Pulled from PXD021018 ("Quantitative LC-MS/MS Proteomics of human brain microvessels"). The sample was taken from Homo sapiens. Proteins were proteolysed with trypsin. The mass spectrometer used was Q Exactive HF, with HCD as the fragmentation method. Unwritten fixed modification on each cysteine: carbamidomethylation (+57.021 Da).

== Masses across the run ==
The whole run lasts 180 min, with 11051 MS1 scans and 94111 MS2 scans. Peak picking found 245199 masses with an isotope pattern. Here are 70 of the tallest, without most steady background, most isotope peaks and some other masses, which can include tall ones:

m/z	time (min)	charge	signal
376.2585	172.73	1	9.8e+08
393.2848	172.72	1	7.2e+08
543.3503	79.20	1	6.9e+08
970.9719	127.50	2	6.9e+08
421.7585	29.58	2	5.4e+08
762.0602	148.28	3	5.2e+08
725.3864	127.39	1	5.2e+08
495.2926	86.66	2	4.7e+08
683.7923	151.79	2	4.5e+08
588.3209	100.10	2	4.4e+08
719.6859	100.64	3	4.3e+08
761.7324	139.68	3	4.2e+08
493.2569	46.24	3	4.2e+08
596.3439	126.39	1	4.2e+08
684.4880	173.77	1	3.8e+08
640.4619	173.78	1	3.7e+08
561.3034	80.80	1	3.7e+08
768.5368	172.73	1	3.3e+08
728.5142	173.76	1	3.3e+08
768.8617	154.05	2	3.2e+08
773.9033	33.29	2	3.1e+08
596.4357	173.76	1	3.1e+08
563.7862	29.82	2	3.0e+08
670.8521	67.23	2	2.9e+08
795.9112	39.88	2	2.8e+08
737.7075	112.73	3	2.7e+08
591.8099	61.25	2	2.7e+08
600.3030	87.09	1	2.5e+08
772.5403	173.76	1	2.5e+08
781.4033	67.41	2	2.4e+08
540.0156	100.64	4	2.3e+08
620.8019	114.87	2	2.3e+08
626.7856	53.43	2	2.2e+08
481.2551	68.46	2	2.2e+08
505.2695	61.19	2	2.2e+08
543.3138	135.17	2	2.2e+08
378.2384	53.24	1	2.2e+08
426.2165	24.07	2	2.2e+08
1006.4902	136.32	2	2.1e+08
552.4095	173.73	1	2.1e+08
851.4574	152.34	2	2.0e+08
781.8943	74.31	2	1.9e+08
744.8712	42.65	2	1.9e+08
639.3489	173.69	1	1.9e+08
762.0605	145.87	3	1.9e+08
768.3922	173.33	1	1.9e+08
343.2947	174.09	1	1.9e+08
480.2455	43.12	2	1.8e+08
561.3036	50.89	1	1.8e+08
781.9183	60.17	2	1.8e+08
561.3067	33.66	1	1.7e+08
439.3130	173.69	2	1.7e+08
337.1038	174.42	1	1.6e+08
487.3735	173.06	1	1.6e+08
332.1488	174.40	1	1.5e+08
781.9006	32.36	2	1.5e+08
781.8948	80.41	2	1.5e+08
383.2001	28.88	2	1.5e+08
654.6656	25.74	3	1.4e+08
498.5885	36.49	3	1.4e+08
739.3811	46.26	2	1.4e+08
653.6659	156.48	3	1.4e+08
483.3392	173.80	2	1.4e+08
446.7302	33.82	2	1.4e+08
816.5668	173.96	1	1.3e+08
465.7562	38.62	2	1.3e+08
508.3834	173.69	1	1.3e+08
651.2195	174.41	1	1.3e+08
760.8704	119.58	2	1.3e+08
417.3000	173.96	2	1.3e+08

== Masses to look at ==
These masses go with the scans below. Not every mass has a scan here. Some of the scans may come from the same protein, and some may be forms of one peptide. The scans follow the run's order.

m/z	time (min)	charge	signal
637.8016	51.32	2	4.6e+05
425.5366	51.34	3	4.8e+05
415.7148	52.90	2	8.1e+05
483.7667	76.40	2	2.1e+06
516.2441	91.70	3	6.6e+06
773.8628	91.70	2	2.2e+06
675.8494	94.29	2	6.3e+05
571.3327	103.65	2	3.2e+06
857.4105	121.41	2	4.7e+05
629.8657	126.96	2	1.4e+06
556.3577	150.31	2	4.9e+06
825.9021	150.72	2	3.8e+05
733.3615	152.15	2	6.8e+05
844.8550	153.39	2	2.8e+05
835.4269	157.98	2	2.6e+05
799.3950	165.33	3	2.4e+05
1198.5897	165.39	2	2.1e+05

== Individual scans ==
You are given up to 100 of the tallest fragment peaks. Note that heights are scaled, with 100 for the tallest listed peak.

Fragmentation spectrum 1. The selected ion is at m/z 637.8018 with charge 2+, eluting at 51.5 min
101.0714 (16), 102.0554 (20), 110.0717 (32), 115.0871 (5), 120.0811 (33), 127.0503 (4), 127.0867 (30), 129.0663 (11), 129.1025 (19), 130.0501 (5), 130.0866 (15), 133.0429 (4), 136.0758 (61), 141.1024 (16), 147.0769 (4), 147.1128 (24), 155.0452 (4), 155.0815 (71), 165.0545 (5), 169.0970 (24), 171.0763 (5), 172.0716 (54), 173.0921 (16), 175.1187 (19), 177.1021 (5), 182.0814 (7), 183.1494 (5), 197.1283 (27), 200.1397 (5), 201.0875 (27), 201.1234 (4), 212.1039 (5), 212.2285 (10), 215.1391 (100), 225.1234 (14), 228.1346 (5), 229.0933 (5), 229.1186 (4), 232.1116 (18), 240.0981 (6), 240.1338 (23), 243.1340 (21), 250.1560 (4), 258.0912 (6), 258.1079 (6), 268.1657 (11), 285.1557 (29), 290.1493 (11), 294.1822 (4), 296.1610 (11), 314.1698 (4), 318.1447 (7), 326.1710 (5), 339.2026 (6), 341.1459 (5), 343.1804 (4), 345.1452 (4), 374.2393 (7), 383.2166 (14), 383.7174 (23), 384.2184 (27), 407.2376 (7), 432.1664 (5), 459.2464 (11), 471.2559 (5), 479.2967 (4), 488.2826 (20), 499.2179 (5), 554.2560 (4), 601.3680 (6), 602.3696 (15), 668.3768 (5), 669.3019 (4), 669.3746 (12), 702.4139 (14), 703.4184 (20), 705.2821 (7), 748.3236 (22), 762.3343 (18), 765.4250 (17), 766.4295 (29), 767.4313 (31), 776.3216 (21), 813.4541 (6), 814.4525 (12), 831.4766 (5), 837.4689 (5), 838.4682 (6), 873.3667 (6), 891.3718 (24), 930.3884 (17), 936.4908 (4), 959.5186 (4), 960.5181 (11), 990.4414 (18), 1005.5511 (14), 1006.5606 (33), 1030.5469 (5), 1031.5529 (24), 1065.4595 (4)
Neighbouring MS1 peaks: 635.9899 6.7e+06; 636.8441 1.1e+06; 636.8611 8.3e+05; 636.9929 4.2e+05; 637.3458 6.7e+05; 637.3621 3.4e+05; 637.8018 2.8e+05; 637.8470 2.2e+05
Interpreted peaks: 102.0554 E immonium, 110.0717 H immonium, 120.0811 F immonium, 155.0452 b2-NH3, 172.0716 b2, 175.1187 y1, 285.1557 b3, 459.2464 y3, 762.3343 y6, 873.3667 y7-H2O, 891.3718 y7, 990.4414 y8
Interpretation: GNLVEGMDFHR - 0.99
Source protein: Calcium/calmodulin-dependent protein kinase type II subunit delta (CAMK2D, Q13557) (or a close relative)

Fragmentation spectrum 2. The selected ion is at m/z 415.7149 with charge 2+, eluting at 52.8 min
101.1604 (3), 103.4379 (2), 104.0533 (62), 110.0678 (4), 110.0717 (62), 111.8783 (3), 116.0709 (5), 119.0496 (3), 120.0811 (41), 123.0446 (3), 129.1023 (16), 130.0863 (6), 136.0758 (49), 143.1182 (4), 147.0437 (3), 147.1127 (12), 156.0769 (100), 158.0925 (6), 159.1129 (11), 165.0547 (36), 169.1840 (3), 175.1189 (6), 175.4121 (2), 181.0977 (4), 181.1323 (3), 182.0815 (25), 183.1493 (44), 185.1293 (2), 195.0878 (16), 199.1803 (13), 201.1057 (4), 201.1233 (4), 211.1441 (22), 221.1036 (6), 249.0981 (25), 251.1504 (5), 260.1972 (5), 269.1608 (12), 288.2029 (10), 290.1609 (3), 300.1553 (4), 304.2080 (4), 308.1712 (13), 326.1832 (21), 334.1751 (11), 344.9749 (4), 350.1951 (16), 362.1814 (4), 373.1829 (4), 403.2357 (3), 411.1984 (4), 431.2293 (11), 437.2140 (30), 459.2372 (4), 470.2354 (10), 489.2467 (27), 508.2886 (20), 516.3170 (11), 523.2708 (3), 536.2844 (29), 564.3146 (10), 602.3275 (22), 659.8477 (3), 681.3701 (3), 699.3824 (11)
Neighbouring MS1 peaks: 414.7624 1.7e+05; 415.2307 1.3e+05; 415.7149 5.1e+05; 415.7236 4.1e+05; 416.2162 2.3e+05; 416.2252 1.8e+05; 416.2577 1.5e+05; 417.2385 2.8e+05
Interpreted peaks: 104.0533 M immonium, 110.0717 H immonium, 136.0758 Y immonium, 156.0769 y1, 183.1493 internal PL-CO, 201.1057 a2, 211.1441 internal PL, 251.1504 y2-H2O, 269.1608 y2, 308.1712 y3-H2O, 326.1832 y3, 334.1751 internal LYG, 350.1951 y6(2+), 431.2293 internal PLYG, 489.2467 y4, 602.3275 y5, 699.3824 y6
Interpretation: MPLYGLH - 0.99
Source protein: NADH-ubiquinone oxidoreductase chain 4 (MT-ND4, P03905)

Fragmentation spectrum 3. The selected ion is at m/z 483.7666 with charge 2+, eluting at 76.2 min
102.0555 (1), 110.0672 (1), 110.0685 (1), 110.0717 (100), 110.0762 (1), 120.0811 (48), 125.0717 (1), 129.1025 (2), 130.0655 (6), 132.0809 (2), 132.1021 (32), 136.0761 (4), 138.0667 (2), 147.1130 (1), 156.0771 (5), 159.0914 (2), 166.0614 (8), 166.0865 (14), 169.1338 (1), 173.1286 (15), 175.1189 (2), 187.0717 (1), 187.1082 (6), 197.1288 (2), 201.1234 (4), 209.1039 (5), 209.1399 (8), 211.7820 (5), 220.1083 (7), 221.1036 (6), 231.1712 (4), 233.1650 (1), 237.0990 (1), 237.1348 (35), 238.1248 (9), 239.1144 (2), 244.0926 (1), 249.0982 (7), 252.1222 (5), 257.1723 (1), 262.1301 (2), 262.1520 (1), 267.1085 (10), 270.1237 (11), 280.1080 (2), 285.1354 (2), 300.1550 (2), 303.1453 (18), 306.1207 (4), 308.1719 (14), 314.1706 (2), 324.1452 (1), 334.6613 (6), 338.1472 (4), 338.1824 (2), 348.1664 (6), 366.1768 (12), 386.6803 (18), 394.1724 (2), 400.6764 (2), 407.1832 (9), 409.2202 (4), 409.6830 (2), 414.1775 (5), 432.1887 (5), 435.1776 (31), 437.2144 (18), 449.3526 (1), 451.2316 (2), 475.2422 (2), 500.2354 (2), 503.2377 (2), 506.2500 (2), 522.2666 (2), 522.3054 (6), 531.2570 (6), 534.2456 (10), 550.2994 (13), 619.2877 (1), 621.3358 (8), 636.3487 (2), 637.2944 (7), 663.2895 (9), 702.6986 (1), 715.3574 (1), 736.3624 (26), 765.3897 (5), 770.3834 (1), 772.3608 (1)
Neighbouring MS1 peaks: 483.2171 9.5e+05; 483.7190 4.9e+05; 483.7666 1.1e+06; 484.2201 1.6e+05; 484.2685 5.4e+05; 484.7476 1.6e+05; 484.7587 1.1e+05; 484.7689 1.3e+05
Interpreted peaks: 102.0555 E immonium, 110.0717 H immonium, 132.1021 y1, 209.1399 a2, 231.1712 y2, 237.1348 b2, 300.1550 internal LAD, 308.1719 b3, 314.1706 internal AEL, 338.1472 internal HAE, 409.2202 a4, 437.2144 b4, 451.2316 internal HAEL, 522.3054 a5, 550.2994 b5, 621.3358 b6, 736.3624 b7
Interpretation: VHAELADVL - 0.99
Source protein: T-complex protein 1 subunit zeta (CCT6A, P40227) (or a close relative)

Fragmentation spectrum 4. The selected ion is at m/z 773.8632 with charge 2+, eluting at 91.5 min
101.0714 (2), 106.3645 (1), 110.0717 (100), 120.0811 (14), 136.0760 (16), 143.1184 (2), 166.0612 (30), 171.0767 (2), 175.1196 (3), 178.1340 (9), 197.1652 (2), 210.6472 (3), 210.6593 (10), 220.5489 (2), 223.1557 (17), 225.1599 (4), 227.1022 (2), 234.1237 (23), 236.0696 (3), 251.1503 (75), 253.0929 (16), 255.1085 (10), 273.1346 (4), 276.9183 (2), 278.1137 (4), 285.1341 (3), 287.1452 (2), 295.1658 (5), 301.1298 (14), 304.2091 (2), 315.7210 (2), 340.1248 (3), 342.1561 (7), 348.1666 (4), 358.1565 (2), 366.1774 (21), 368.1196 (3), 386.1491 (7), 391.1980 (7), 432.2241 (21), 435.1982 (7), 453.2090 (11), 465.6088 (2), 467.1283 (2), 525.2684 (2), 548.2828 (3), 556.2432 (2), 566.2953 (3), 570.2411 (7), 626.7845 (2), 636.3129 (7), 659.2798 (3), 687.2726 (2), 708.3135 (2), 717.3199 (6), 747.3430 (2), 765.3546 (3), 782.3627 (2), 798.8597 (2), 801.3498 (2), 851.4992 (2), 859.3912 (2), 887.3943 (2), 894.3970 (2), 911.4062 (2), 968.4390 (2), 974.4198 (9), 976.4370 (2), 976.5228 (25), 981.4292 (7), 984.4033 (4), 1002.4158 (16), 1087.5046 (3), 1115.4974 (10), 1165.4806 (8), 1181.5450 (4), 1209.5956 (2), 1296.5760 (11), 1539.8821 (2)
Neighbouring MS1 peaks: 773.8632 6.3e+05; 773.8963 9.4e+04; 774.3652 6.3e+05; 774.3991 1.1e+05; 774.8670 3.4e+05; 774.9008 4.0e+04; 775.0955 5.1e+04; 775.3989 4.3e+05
Interpreted peaks: 110.0717 H immonium, 120.0811 F immonium, 136.0760 Y immonium, 223.1557 a2, 251.1503 b2, 253.0929 internal HD, 273.1346 internal HY-CO, 285.1341 internal FH, 295.1658 y2, 301.1298 internal HY, 340.1248 internal HDS, 342.1561 internal GFH, 348.1666 b3-H2O, 366.1774 b3, 432.2241 y3, 435.1982 b4-H2O, 453.2090 b4, 548.2828 b5-H2O, 566.2953 b5, 626.7845 b11(2+), 636.3129 y5, 708.3135 b12(2+), 717.3199 y12(2+), 747.3430 y6-H2O, 765.3546 y6, 782.3627 b7, 894.3970 y7, 911.4062 b8, 968.4390 b9, 981.4292 y8, 1087.5046 a10, 1115.4974 b10, 1181.5450 y10, 1296.5760 y11
Interpretation: LHDSISEEGFHYL - 0.99
Source protein: Calcium/calmodulin-dependent protein kinase type II subunit delta (CAMK2D, Q13557) (or a close relative)

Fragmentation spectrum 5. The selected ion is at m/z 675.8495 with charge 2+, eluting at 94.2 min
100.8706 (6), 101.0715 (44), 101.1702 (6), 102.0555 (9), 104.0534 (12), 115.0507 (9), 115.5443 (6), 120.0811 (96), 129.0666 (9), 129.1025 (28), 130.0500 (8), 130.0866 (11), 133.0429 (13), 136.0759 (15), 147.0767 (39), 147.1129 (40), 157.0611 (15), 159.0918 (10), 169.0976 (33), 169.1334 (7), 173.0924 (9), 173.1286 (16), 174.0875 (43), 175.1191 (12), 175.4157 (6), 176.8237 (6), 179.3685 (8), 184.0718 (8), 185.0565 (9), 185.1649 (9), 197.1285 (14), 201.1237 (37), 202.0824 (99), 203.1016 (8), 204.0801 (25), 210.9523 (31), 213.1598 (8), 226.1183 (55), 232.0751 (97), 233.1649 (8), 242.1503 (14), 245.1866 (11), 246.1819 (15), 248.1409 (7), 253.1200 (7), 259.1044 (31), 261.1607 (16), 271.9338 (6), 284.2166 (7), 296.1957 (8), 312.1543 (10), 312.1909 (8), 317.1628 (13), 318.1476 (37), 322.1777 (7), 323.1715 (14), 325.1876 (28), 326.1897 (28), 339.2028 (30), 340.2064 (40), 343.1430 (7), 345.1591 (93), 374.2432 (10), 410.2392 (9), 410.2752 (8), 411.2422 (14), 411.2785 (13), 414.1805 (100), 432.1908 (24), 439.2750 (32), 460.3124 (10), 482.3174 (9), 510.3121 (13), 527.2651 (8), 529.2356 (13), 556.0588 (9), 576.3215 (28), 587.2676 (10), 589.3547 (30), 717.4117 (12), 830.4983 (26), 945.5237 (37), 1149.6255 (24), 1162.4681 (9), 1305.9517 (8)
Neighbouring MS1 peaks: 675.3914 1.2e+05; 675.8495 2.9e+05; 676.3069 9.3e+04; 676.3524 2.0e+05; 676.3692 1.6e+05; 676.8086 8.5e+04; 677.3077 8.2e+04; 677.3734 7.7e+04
Interpreted peaks: 101.0715 Q immonium, 102.0555 E immonium, 120.0811 F immonium, 129.1025 y1-H2O, 130.0866 y1-NH3, 147.1129 y1, 174.0875 a2, 184.0718 b2-H2O, 185.0565 b2-NH3, 202.0824 b2, 246.1819 y2, 259.1044 b3, 460.3124 y4, 589.3547 y5, 717.4117 y6, 830.4983 y7, 945.5237 y8, 1149.6255 y10
Interpretation: NSGFDLQETLVK - 0.99
Source protein: T-complex protein 1 subunit zeta (CCT6A, P40227)

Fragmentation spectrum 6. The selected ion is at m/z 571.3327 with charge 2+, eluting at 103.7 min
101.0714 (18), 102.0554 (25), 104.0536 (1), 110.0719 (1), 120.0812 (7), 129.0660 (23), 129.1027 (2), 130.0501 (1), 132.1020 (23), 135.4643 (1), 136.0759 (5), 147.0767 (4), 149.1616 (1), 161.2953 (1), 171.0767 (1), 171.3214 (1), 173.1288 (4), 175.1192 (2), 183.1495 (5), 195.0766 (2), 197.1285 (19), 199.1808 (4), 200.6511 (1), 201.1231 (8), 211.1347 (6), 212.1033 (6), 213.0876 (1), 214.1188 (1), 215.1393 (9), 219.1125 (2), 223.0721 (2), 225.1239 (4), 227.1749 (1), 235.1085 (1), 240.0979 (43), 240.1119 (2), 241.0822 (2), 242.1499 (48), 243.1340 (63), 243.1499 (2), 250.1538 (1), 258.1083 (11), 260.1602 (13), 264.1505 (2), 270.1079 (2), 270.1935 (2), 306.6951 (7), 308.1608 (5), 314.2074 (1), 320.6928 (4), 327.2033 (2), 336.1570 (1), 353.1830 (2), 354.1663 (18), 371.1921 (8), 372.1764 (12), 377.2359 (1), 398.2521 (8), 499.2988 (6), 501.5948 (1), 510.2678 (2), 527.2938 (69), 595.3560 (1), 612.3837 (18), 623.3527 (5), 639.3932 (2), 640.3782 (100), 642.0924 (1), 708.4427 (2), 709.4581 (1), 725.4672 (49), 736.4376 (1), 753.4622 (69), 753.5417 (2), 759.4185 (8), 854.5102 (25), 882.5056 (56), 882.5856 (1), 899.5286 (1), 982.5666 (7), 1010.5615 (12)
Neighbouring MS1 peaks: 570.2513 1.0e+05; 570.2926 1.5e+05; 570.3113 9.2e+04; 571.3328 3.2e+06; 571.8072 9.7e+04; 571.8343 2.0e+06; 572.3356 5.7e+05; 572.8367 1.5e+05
Interpreted peaks: 101.0714 Q immonium, 102.0554 E immonium, 132.1020 y1, 199.1808 internal II-CO, 227.1749 internal II, 240.0979 internal QE-H2O, 242.1499 y2-H2O, 243.1340 y2-NH3, 258.1083 internal QE, 260.1602 y2, 264.1505 b4(2+), 270.1935 b2, 320.6928 b5(2+), 371.1921 y3-H2O, 372.1764 y3-NH3, 377.2359 b6(2+), 398.2521 b3, 499.2988 a4, 510.2678 b4-NH3, 527.2938 b4, 612.3837 a5, 623.3527 b5-NH3, 640.3782 b5, 725.4672 a6, 736.4376 b6-NH3, 753.4622 b6, 854.5102 a7, 882.5056 b7, 982.5666 a8, 1010.5615 b8
Interpretation: RIQEIIEQL - 0.99
Source protein: 60 kDa heat shock protein, mitochondrial (HSPD1, P10809)

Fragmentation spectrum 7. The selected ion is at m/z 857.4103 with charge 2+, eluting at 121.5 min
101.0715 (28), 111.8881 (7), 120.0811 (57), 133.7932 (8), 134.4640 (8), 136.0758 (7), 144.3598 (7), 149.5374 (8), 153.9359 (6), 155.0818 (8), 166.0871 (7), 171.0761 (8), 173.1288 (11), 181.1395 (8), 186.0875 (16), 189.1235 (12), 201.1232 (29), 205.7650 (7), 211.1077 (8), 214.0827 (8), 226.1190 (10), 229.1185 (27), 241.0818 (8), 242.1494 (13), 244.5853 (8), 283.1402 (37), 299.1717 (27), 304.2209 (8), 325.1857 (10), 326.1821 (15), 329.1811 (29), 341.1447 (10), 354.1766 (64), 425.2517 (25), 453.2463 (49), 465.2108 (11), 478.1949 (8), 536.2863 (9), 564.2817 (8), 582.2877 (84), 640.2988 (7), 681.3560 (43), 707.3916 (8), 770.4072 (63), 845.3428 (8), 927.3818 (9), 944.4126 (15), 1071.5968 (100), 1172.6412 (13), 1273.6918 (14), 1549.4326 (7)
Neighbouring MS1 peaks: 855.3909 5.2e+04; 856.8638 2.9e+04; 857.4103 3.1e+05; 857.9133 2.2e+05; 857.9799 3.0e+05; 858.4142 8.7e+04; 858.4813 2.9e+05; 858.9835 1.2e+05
Interpreted peaks: 186.0875 b2, 189.1235 y2, 299.1717 b3, 770.4072 y9, 845.3428 b8, 927.3818 b9-NH3, 944.4126 b9
Interpretation: NAIDDGCVVPGAGAVEVA - 0.85; else something unlisted - 0.15
Source protein: T-complex protein 1 subunit zeta (CCT6A, P40227)

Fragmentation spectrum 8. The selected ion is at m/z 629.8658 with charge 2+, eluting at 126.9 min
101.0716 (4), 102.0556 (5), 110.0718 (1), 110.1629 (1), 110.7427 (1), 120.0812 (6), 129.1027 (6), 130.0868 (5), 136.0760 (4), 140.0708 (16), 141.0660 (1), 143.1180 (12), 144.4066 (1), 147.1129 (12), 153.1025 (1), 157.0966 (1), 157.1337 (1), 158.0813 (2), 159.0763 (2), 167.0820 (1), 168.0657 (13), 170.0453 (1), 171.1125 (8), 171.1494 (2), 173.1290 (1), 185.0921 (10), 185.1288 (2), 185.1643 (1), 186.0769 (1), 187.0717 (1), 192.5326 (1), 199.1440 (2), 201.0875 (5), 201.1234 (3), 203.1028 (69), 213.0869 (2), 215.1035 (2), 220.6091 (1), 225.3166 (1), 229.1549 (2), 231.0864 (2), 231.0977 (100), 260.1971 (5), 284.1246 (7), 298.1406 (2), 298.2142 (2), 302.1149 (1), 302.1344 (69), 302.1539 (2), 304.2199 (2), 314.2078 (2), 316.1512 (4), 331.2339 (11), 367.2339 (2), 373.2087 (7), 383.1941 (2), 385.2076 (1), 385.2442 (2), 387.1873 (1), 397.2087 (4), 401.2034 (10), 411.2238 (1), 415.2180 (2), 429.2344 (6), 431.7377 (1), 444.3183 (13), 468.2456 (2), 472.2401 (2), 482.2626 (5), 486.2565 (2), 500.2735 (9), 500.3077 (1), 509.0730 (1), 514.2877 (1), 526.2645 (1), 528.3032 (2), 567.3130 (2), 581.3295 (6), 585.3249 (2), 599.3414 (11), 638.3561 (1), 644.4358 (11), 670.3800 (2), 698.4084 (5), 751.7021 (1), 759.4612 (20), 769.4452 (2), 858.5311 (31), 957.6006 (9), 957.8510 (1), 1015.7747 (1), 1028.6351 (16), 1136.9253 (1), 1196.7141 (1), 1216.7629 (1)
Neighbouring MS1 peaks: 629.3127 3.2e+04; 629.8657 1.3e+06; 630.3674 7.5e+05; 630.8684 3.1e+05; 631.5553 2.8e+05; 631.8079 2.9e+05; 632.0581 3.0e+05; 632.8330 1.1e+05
Interpreted peaks: 102.0556 E immonium, 129.1027 y1-H2O, 130.0868 y1-NH3, 143.1180 internal AV-CO, 147.1129 y1, 157.1337 internal LA-CO, 171.1125 internal AV, 171.1494 internal VV-CO, 173.1290 internal SI-CO, 185.1288 internal LA, 199.1440 internal VV, 201.0875 internal EA, 201.1234 internal SI, 203.1028 a2, 213.0869 b2-H2O, 215.1035 internal VD, 231.0977 b2, 260.1971 y2, 284.1246 b3-H2O, 298.1406 internal DSI-H2O, 298.2142 internal ILA, 302.1344 b3, 314.2078 y3-NH3, 316.1512 internal DSI, 331.2339 y3, 373.2087 a4, 383.1941 b4-H2O, 385.2076 internal AVVD, 385.2442 internal SILA, 401.2034 b4, 415.2180 internal VDSI, 429.2344 internal DSIL, 444.3183 y4, 482.2626 b5-H2O, 500.2735 b5, 644.4358 y6, 759.4612 y7, 858.5311 y8, 957.6006 y9, 1028.6351 y10
Interpretation: TEAVVDSILAIK - 0.99
Source protein: T-complex protein 1 subunit zeta (CCT6A, P40227)

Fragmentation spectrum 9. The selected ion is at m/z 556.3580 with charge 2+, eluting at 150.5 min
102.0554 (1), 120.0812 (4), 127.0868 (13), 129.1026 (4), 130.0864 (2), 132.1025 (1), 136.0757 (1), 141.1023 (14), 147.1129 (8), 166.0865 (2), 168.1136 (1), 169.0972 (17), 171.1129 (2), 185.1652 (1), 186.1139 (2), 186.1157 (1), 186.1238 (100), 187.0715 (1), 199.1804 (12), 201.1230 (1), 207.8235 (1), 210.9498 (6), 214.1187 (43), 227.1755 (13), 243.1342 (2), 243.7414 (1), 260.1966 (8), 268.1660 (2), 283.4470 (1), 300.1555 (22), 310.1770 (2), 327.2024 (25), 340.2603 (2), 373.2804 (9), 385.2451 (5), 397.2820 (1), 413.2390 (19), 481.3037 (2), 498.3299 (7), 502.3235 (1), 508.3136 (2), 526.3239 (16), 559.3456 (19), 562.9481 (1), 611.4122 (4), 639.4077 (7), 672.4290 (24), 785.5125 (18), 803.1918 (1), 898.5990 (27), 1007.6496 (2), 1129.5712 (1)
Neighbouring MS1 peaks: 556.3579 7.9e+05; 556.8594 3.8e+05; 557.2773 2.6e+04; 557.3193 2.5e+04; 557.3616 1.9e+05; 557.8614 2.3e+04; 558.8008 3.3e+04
Interpreted peaks: 102.0554 E immonium, 129.1026 y1-H2O, 130.0864 y1-NH3, 147.1129 y1, 171.1129 internal IG, 186.1238 a2, 187.0715 internal GE, 199.1804 internal LI-CO, 214.1187 b2, 227.1755 internal LI, 243.1342 internal EL, 260.1966 y2, 300.1555 internal IGE, 310.1770 b3-NH3, 327.2024 b3, 340.2603 internal LII, 373.2804 y3, 397.2820 internal LIIG, 413.2390 internal IIGE, 502.3235 y4, 559.3456 y5, 672.4290 y6, 785.5125 y7, 898.5990 y8
Interpretation: NVLIIGELLK - 0.99
Source protein: T-complex protein 1 subunit zeta (CCT6A, P40227) (or a close relative)

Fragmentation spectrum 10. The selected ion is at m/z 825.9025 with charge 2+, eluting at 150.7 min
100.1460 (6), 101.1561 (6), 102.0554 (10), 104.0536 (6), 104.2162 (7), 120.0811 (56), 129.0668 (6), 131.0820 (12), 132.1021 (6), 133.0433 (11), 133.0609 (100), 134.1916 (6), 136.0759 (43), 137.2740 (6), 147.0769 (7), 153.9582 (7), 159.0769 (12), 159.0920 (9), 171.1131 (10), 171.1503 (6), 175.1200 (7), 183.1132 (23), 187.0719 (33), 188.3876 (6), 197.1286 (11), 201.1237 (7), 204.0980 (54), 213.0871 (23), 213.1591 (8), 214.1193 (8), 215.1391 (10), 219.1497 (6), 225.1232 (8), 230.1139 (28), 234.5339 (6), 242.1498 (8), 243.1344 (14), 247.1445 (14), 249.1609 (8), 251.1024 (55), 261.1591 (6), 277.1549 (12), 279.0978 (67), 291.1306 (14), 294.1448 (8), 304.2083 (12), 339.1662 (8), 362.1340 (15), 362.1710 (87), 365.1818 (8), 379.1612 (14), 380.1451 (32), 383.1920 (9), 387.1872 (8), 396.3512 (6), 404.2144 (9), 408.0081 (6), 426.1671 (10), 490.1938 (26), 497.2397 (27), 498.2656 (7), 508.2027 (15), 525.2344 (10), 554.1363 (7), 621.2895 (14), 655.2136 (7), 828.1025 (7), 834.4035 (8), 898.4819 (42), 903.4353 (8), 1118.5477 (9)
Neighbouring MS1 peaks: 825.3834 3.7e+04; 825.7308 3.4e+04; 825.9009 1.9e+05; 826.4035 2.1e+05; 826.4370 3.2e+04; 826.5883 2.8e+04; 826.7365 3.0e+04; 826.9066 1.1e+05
Interpreted peaks: 102.0554 E immonium, 131.0820 internal SA-CO, 133.0609 y1, 136.0759 Y immonium, 159.0769 internal SA, 183.1132 internal LS-H2O, 187.0719 y2-NH3, 201.1237 internal LS, 204.0980 y2, 214.1193 internal NV, 215.1391 internal LE-CO, 225.1232 internal LE-H2O, 230.1139 internal TQ, 242.1498 internal QI, 243.1344 internal LE, 251.1024 a2, 279.0978 b2, 291.1306 y3, 362.1340 b3-H2O, 380.1451 b3, 387.1872 y4-NH3, 404.2144 y4, 490.1938 b4-H2O, 508.2027 b4, 621.2895 b5, 834.4035 b7, 1118.5477 b10
Interpretation: DYTQINVGNLELSAN - 0.99
Source protein: Probable ATP-dependent RNA helicase DDX17 (DDX17, Q92841)

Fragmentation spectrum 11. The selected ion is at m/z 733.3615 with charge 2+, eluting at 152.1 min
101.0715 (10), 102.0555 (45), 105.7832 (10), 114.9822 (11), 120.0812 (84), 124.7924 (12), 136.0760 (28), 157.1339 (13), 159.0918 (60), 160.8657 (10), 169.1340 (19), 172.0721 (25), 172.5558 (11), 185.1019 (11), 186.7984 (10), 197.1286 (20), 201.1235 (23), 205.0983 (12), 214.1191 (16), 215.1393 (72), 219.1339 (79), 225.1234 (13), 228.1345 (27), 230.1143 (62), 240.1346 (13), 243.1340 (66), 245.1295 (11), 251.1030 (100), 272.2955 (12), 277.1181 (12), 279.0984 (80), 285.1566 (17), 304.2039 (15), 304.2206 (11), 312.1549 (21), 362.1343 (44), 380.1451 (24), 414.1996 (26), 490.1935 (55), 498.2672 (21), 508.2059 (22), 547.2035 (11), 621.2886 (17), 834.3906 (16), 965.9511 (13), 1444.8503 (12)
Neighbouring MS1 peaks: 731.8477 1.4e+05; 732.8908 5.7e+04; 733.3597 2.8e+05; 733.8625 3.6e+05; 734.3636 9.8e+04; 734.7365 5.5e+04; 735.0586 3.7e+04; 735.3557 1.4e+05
Compared with scan 10, the neutral mass is about 185.08 Da lighter. The peaks in common include scan 10's b2, b3, b4, b5 and b7. Moved by the same mass: scan 10's y4 to 219.1339 (y2 here).
Interpreted peaks: 101.0715 Q immonium, 102.0555 E immonium, 136.0760 Y immonium, 201.1235 y2-H2O, 219.1339 y2, 251.1030 a2, 279.0984 b2, 285.1566 internal GNL, 362.1343 b3-H2O, 380.1451 b3, 414.1996 internal GNLE, 490.1935 b4-H2O, 508.2059 b4, 621.2886 b5, 834.3906 b7
Interpretation: DYTQINVGNLELS - 0.99
Source protein: Probable ATP-dependent RNA helicase DDX17 (DDX17, Q92841)

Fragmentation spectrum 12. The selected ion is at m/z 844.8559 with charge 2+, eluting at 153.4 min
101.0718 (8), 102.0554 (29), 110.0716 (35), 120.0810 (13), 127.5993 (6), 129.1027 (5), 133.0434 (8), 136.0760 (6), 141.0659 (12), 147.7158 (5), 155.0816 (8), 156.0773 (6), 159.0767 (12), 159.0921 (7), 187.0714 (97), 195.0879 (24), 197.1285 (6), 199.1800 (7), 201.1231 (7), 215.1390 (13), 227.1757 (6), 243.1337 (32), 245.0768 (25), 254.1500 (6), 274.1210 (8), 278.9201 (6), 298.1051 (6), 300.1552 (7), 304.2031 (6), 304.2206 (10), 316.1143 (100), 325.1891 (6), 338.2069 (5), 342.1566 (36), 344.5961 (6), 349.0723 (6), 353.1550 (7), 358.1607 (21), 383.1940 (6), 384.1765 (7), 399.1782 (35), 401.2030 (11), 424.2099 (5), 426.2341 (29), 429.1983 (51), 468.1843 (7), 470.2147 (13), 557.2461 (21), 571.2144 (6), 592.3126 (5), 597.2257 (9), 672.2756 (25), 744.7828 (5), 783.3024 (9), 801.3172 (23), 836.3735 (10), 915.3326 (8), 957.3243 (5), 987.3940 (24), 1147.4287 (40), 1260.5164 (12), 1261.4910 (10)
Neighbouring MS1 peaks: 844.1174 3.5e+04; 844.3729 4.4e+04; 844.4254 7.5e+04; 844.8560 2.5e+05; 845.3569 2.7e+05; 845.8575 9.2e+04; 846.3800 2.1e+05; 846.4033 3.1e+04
Interpreted peaks: 102.0554 E immonium, 110.0716 H immonium, 133.0434 C(cam) immonium, 159.0767 a2, 159.0921 W immonium, 187.0714 b2, 195.0879 internal GH, 199.1800 internal LL-CO, 215.1390 internal EL-CO, 227.1757 internal LL, 243.1337 internal EL, 245.0768 internal DE, 274.1210 internal LC, 298.1051 b3-H2O, 316.1143 b3, 342.1566 y2, 353.1550 internal SAGH, 358.1607 internal DEL, 399.1782 y3, 401.2030 a4, 429.1983 b4, 470.2147 y4, 557.2461 y5, 672.2756 y6, 783.3024 y7-H2O, 801.3172 y7, 987.3940 y8, 1147.4287 y9, 1260.5164 y10
Interpretation: ADELLCWEDSAGHW - 0.99
Source protein: Nucleoside diphosphate kinase 3 (NME3, Q13232)

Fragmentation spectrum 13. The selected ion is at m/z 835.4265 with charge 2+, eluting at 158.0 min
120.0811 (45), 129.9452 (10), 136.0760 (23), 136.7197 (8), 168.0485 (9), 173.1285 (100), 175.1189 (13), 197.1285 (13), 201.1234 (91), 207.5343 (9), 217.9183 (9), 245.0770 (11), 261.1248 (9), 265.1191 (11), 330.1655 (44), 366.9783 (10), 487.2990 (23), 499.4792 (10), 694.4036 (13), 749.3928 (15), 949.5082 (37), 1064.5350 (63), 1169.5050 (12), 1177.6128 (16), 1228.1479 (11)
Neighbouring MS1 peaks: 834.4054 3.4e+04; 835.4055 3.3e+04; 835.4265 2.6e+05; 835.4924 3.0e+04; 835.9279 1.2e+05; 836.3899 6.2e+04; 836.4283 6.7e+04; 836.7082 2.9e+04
Interpreted peaks: 120.0811 F immonium, 136.0760 Y immonium, 173.1285 a2, 175.1189 y1, 201.1234 b2, 330.1655 b3, 487.2990 y4, 749.3928 y6, 949.5082 y8, 1064.5350 y9, 1177.6128 y10
Interpretation: SLEYLDLSFN(deam)QIAR - 0.95
Source protein: Lumican (LUM, P51884)

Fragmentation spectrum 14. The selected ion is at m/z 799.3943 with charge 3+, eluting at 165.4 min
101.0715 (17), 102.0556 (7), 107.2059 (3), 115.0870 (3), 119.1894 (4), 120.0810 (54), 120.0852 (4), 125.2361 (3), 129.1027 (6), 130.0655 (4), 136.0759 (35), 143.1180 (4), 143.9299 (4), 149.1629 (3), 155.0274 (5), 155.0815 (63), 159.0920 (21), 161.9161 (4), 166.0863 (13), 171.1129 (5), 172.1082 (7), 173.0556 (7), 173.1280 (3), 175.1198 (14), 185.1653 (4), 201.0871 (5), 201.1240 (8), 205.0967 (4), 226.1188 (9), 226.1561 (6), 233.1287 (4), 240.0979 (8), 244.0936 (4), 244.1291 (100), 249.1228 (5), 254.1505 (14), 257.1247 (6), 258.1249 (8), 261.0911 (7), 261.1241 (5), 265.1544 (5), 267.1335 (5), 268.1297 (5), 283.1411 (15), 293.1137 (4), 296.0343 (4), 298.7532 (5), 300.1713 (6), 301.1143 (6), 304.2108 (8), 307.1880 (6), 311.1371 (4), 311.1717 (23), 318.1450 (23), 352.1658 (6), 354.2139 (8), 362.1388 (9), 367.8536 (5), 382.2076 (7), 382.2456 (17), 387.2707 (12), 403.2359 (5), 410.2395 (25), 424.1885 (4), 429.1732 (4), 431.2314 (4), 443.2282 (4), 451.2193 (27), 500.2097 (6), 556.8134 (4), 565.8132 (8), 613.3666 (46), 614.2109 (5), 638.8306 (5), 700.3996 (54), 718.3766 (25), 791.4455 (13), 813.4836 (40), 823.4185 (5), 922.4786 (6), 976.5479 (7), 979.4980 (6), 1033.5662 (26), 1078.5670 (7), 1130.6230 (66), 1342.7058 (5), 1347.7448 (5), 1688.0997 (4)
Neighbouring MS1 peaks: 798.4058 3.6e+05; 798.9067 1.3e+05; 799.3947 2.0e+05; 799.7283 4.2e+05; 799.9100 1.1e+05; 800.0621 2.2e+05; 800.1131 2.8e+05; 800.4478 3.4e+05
Interpreted peaks: 101.0715 Q immonium, 102.0556 E immonium, 120.0810 F immonium, 136.0759 Y immonium, 159.0920 W immonium, 173.0556 b2, 175.1198 y1, 301.1143 b3, 307.1880 y5(2+), 318.1450 internal PGY, 352.1658 internal FGF, 387.2707 y3, 429.1732 b4, 431.2314 internal PGYL, 500.2097 b5, 556.8134 y10-H2O(2+), 565.8132 y10(2+), 613.3666 y5, 700.3996 y6, 813.4836 y7, 976.5479 y8, 1033.5662 y9, 1130.6230 y10, 1342.7058 y13-NH3
Interpretation: GDQQAWFGFAGTPGYLSPEVLR - 0.99
Source protein: Calcium/calmodulin-dependent protein kinase type II subunit delta (CAMK2D, Q13557) (or a close relative)

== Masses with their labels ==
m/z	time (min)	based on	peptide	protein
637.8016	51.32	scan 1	GNLVEGMDFHR	CAMK2D (or a close relative)
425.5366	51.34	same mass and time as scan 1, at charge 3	GNLVEGMDFHR	CAMK2D (or a close relative)
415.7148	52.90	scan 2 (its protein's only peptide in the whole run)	MPLYGLH	MT-ND4 (rests on one peptide)
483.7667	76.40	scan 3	VHAELADVL	CCT6A (or a close relative)
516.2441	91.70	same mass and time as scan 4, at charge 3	LHDSISEEGFHYL	CAMK2D (or a close relative)
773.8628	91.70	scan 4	LHDSISEEGFHYL	CAMK2D (or a close relative)
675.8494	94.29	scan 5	NSGFDLQETLVK	CCT6A
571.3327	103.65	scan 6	RIQEIIEQL	HSPD1
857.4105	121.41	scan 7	NAIDDGCVVPGAGAVEVA	CCT6A
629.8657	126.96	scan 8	TEAVVDSILAIK	CCT6A
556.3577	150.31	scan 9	NVLIIGELLK	CCT6A (or a close relative)
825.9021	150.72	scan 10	DYTQINVGNLELSAN	DDX17
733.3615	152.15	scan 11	DYTQINVGNLELS	DDX17
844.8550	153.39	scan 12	ADELLCWEDSAGHW	NME3
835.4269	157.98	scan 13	SLEYLDLSFN(deam)QIAR	LUM
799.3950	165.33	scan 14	GDQQAWFGFAGTPGYLSPEVLR	CAMK2D (or a close relative)
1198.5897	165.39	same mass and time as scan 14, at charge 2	GDQQAWFGFAGTPGYLSPEVLR	CAMK2D (or a close relative)

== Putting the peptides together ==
- Scans 1, 4 and 14: 3 peptides of Calcium/calmodulin-dependent protein kinase type II subunit delta (CAMK2D, Q13557). These scans cover residues 76-88, 166-187 and 386-396 of its 499 residues. Each could also come from a close relative.
- Scans 3, 5, 7, 8 and 9: 5 peptides of T-complex protein 1 subunit zeta (CCT6A, P40227). These scans cover residues 95-104, 160-180, 400-417 and 454-465 of its 531 residues. 2 of the peptides could also come from a close relative.
- Scans 10 and 11: 2 peptides of Probable ATP-dependent RNA helicase DDX17 (DDX17, Q92841). These scans cover residues 373-387 of its 729 residues.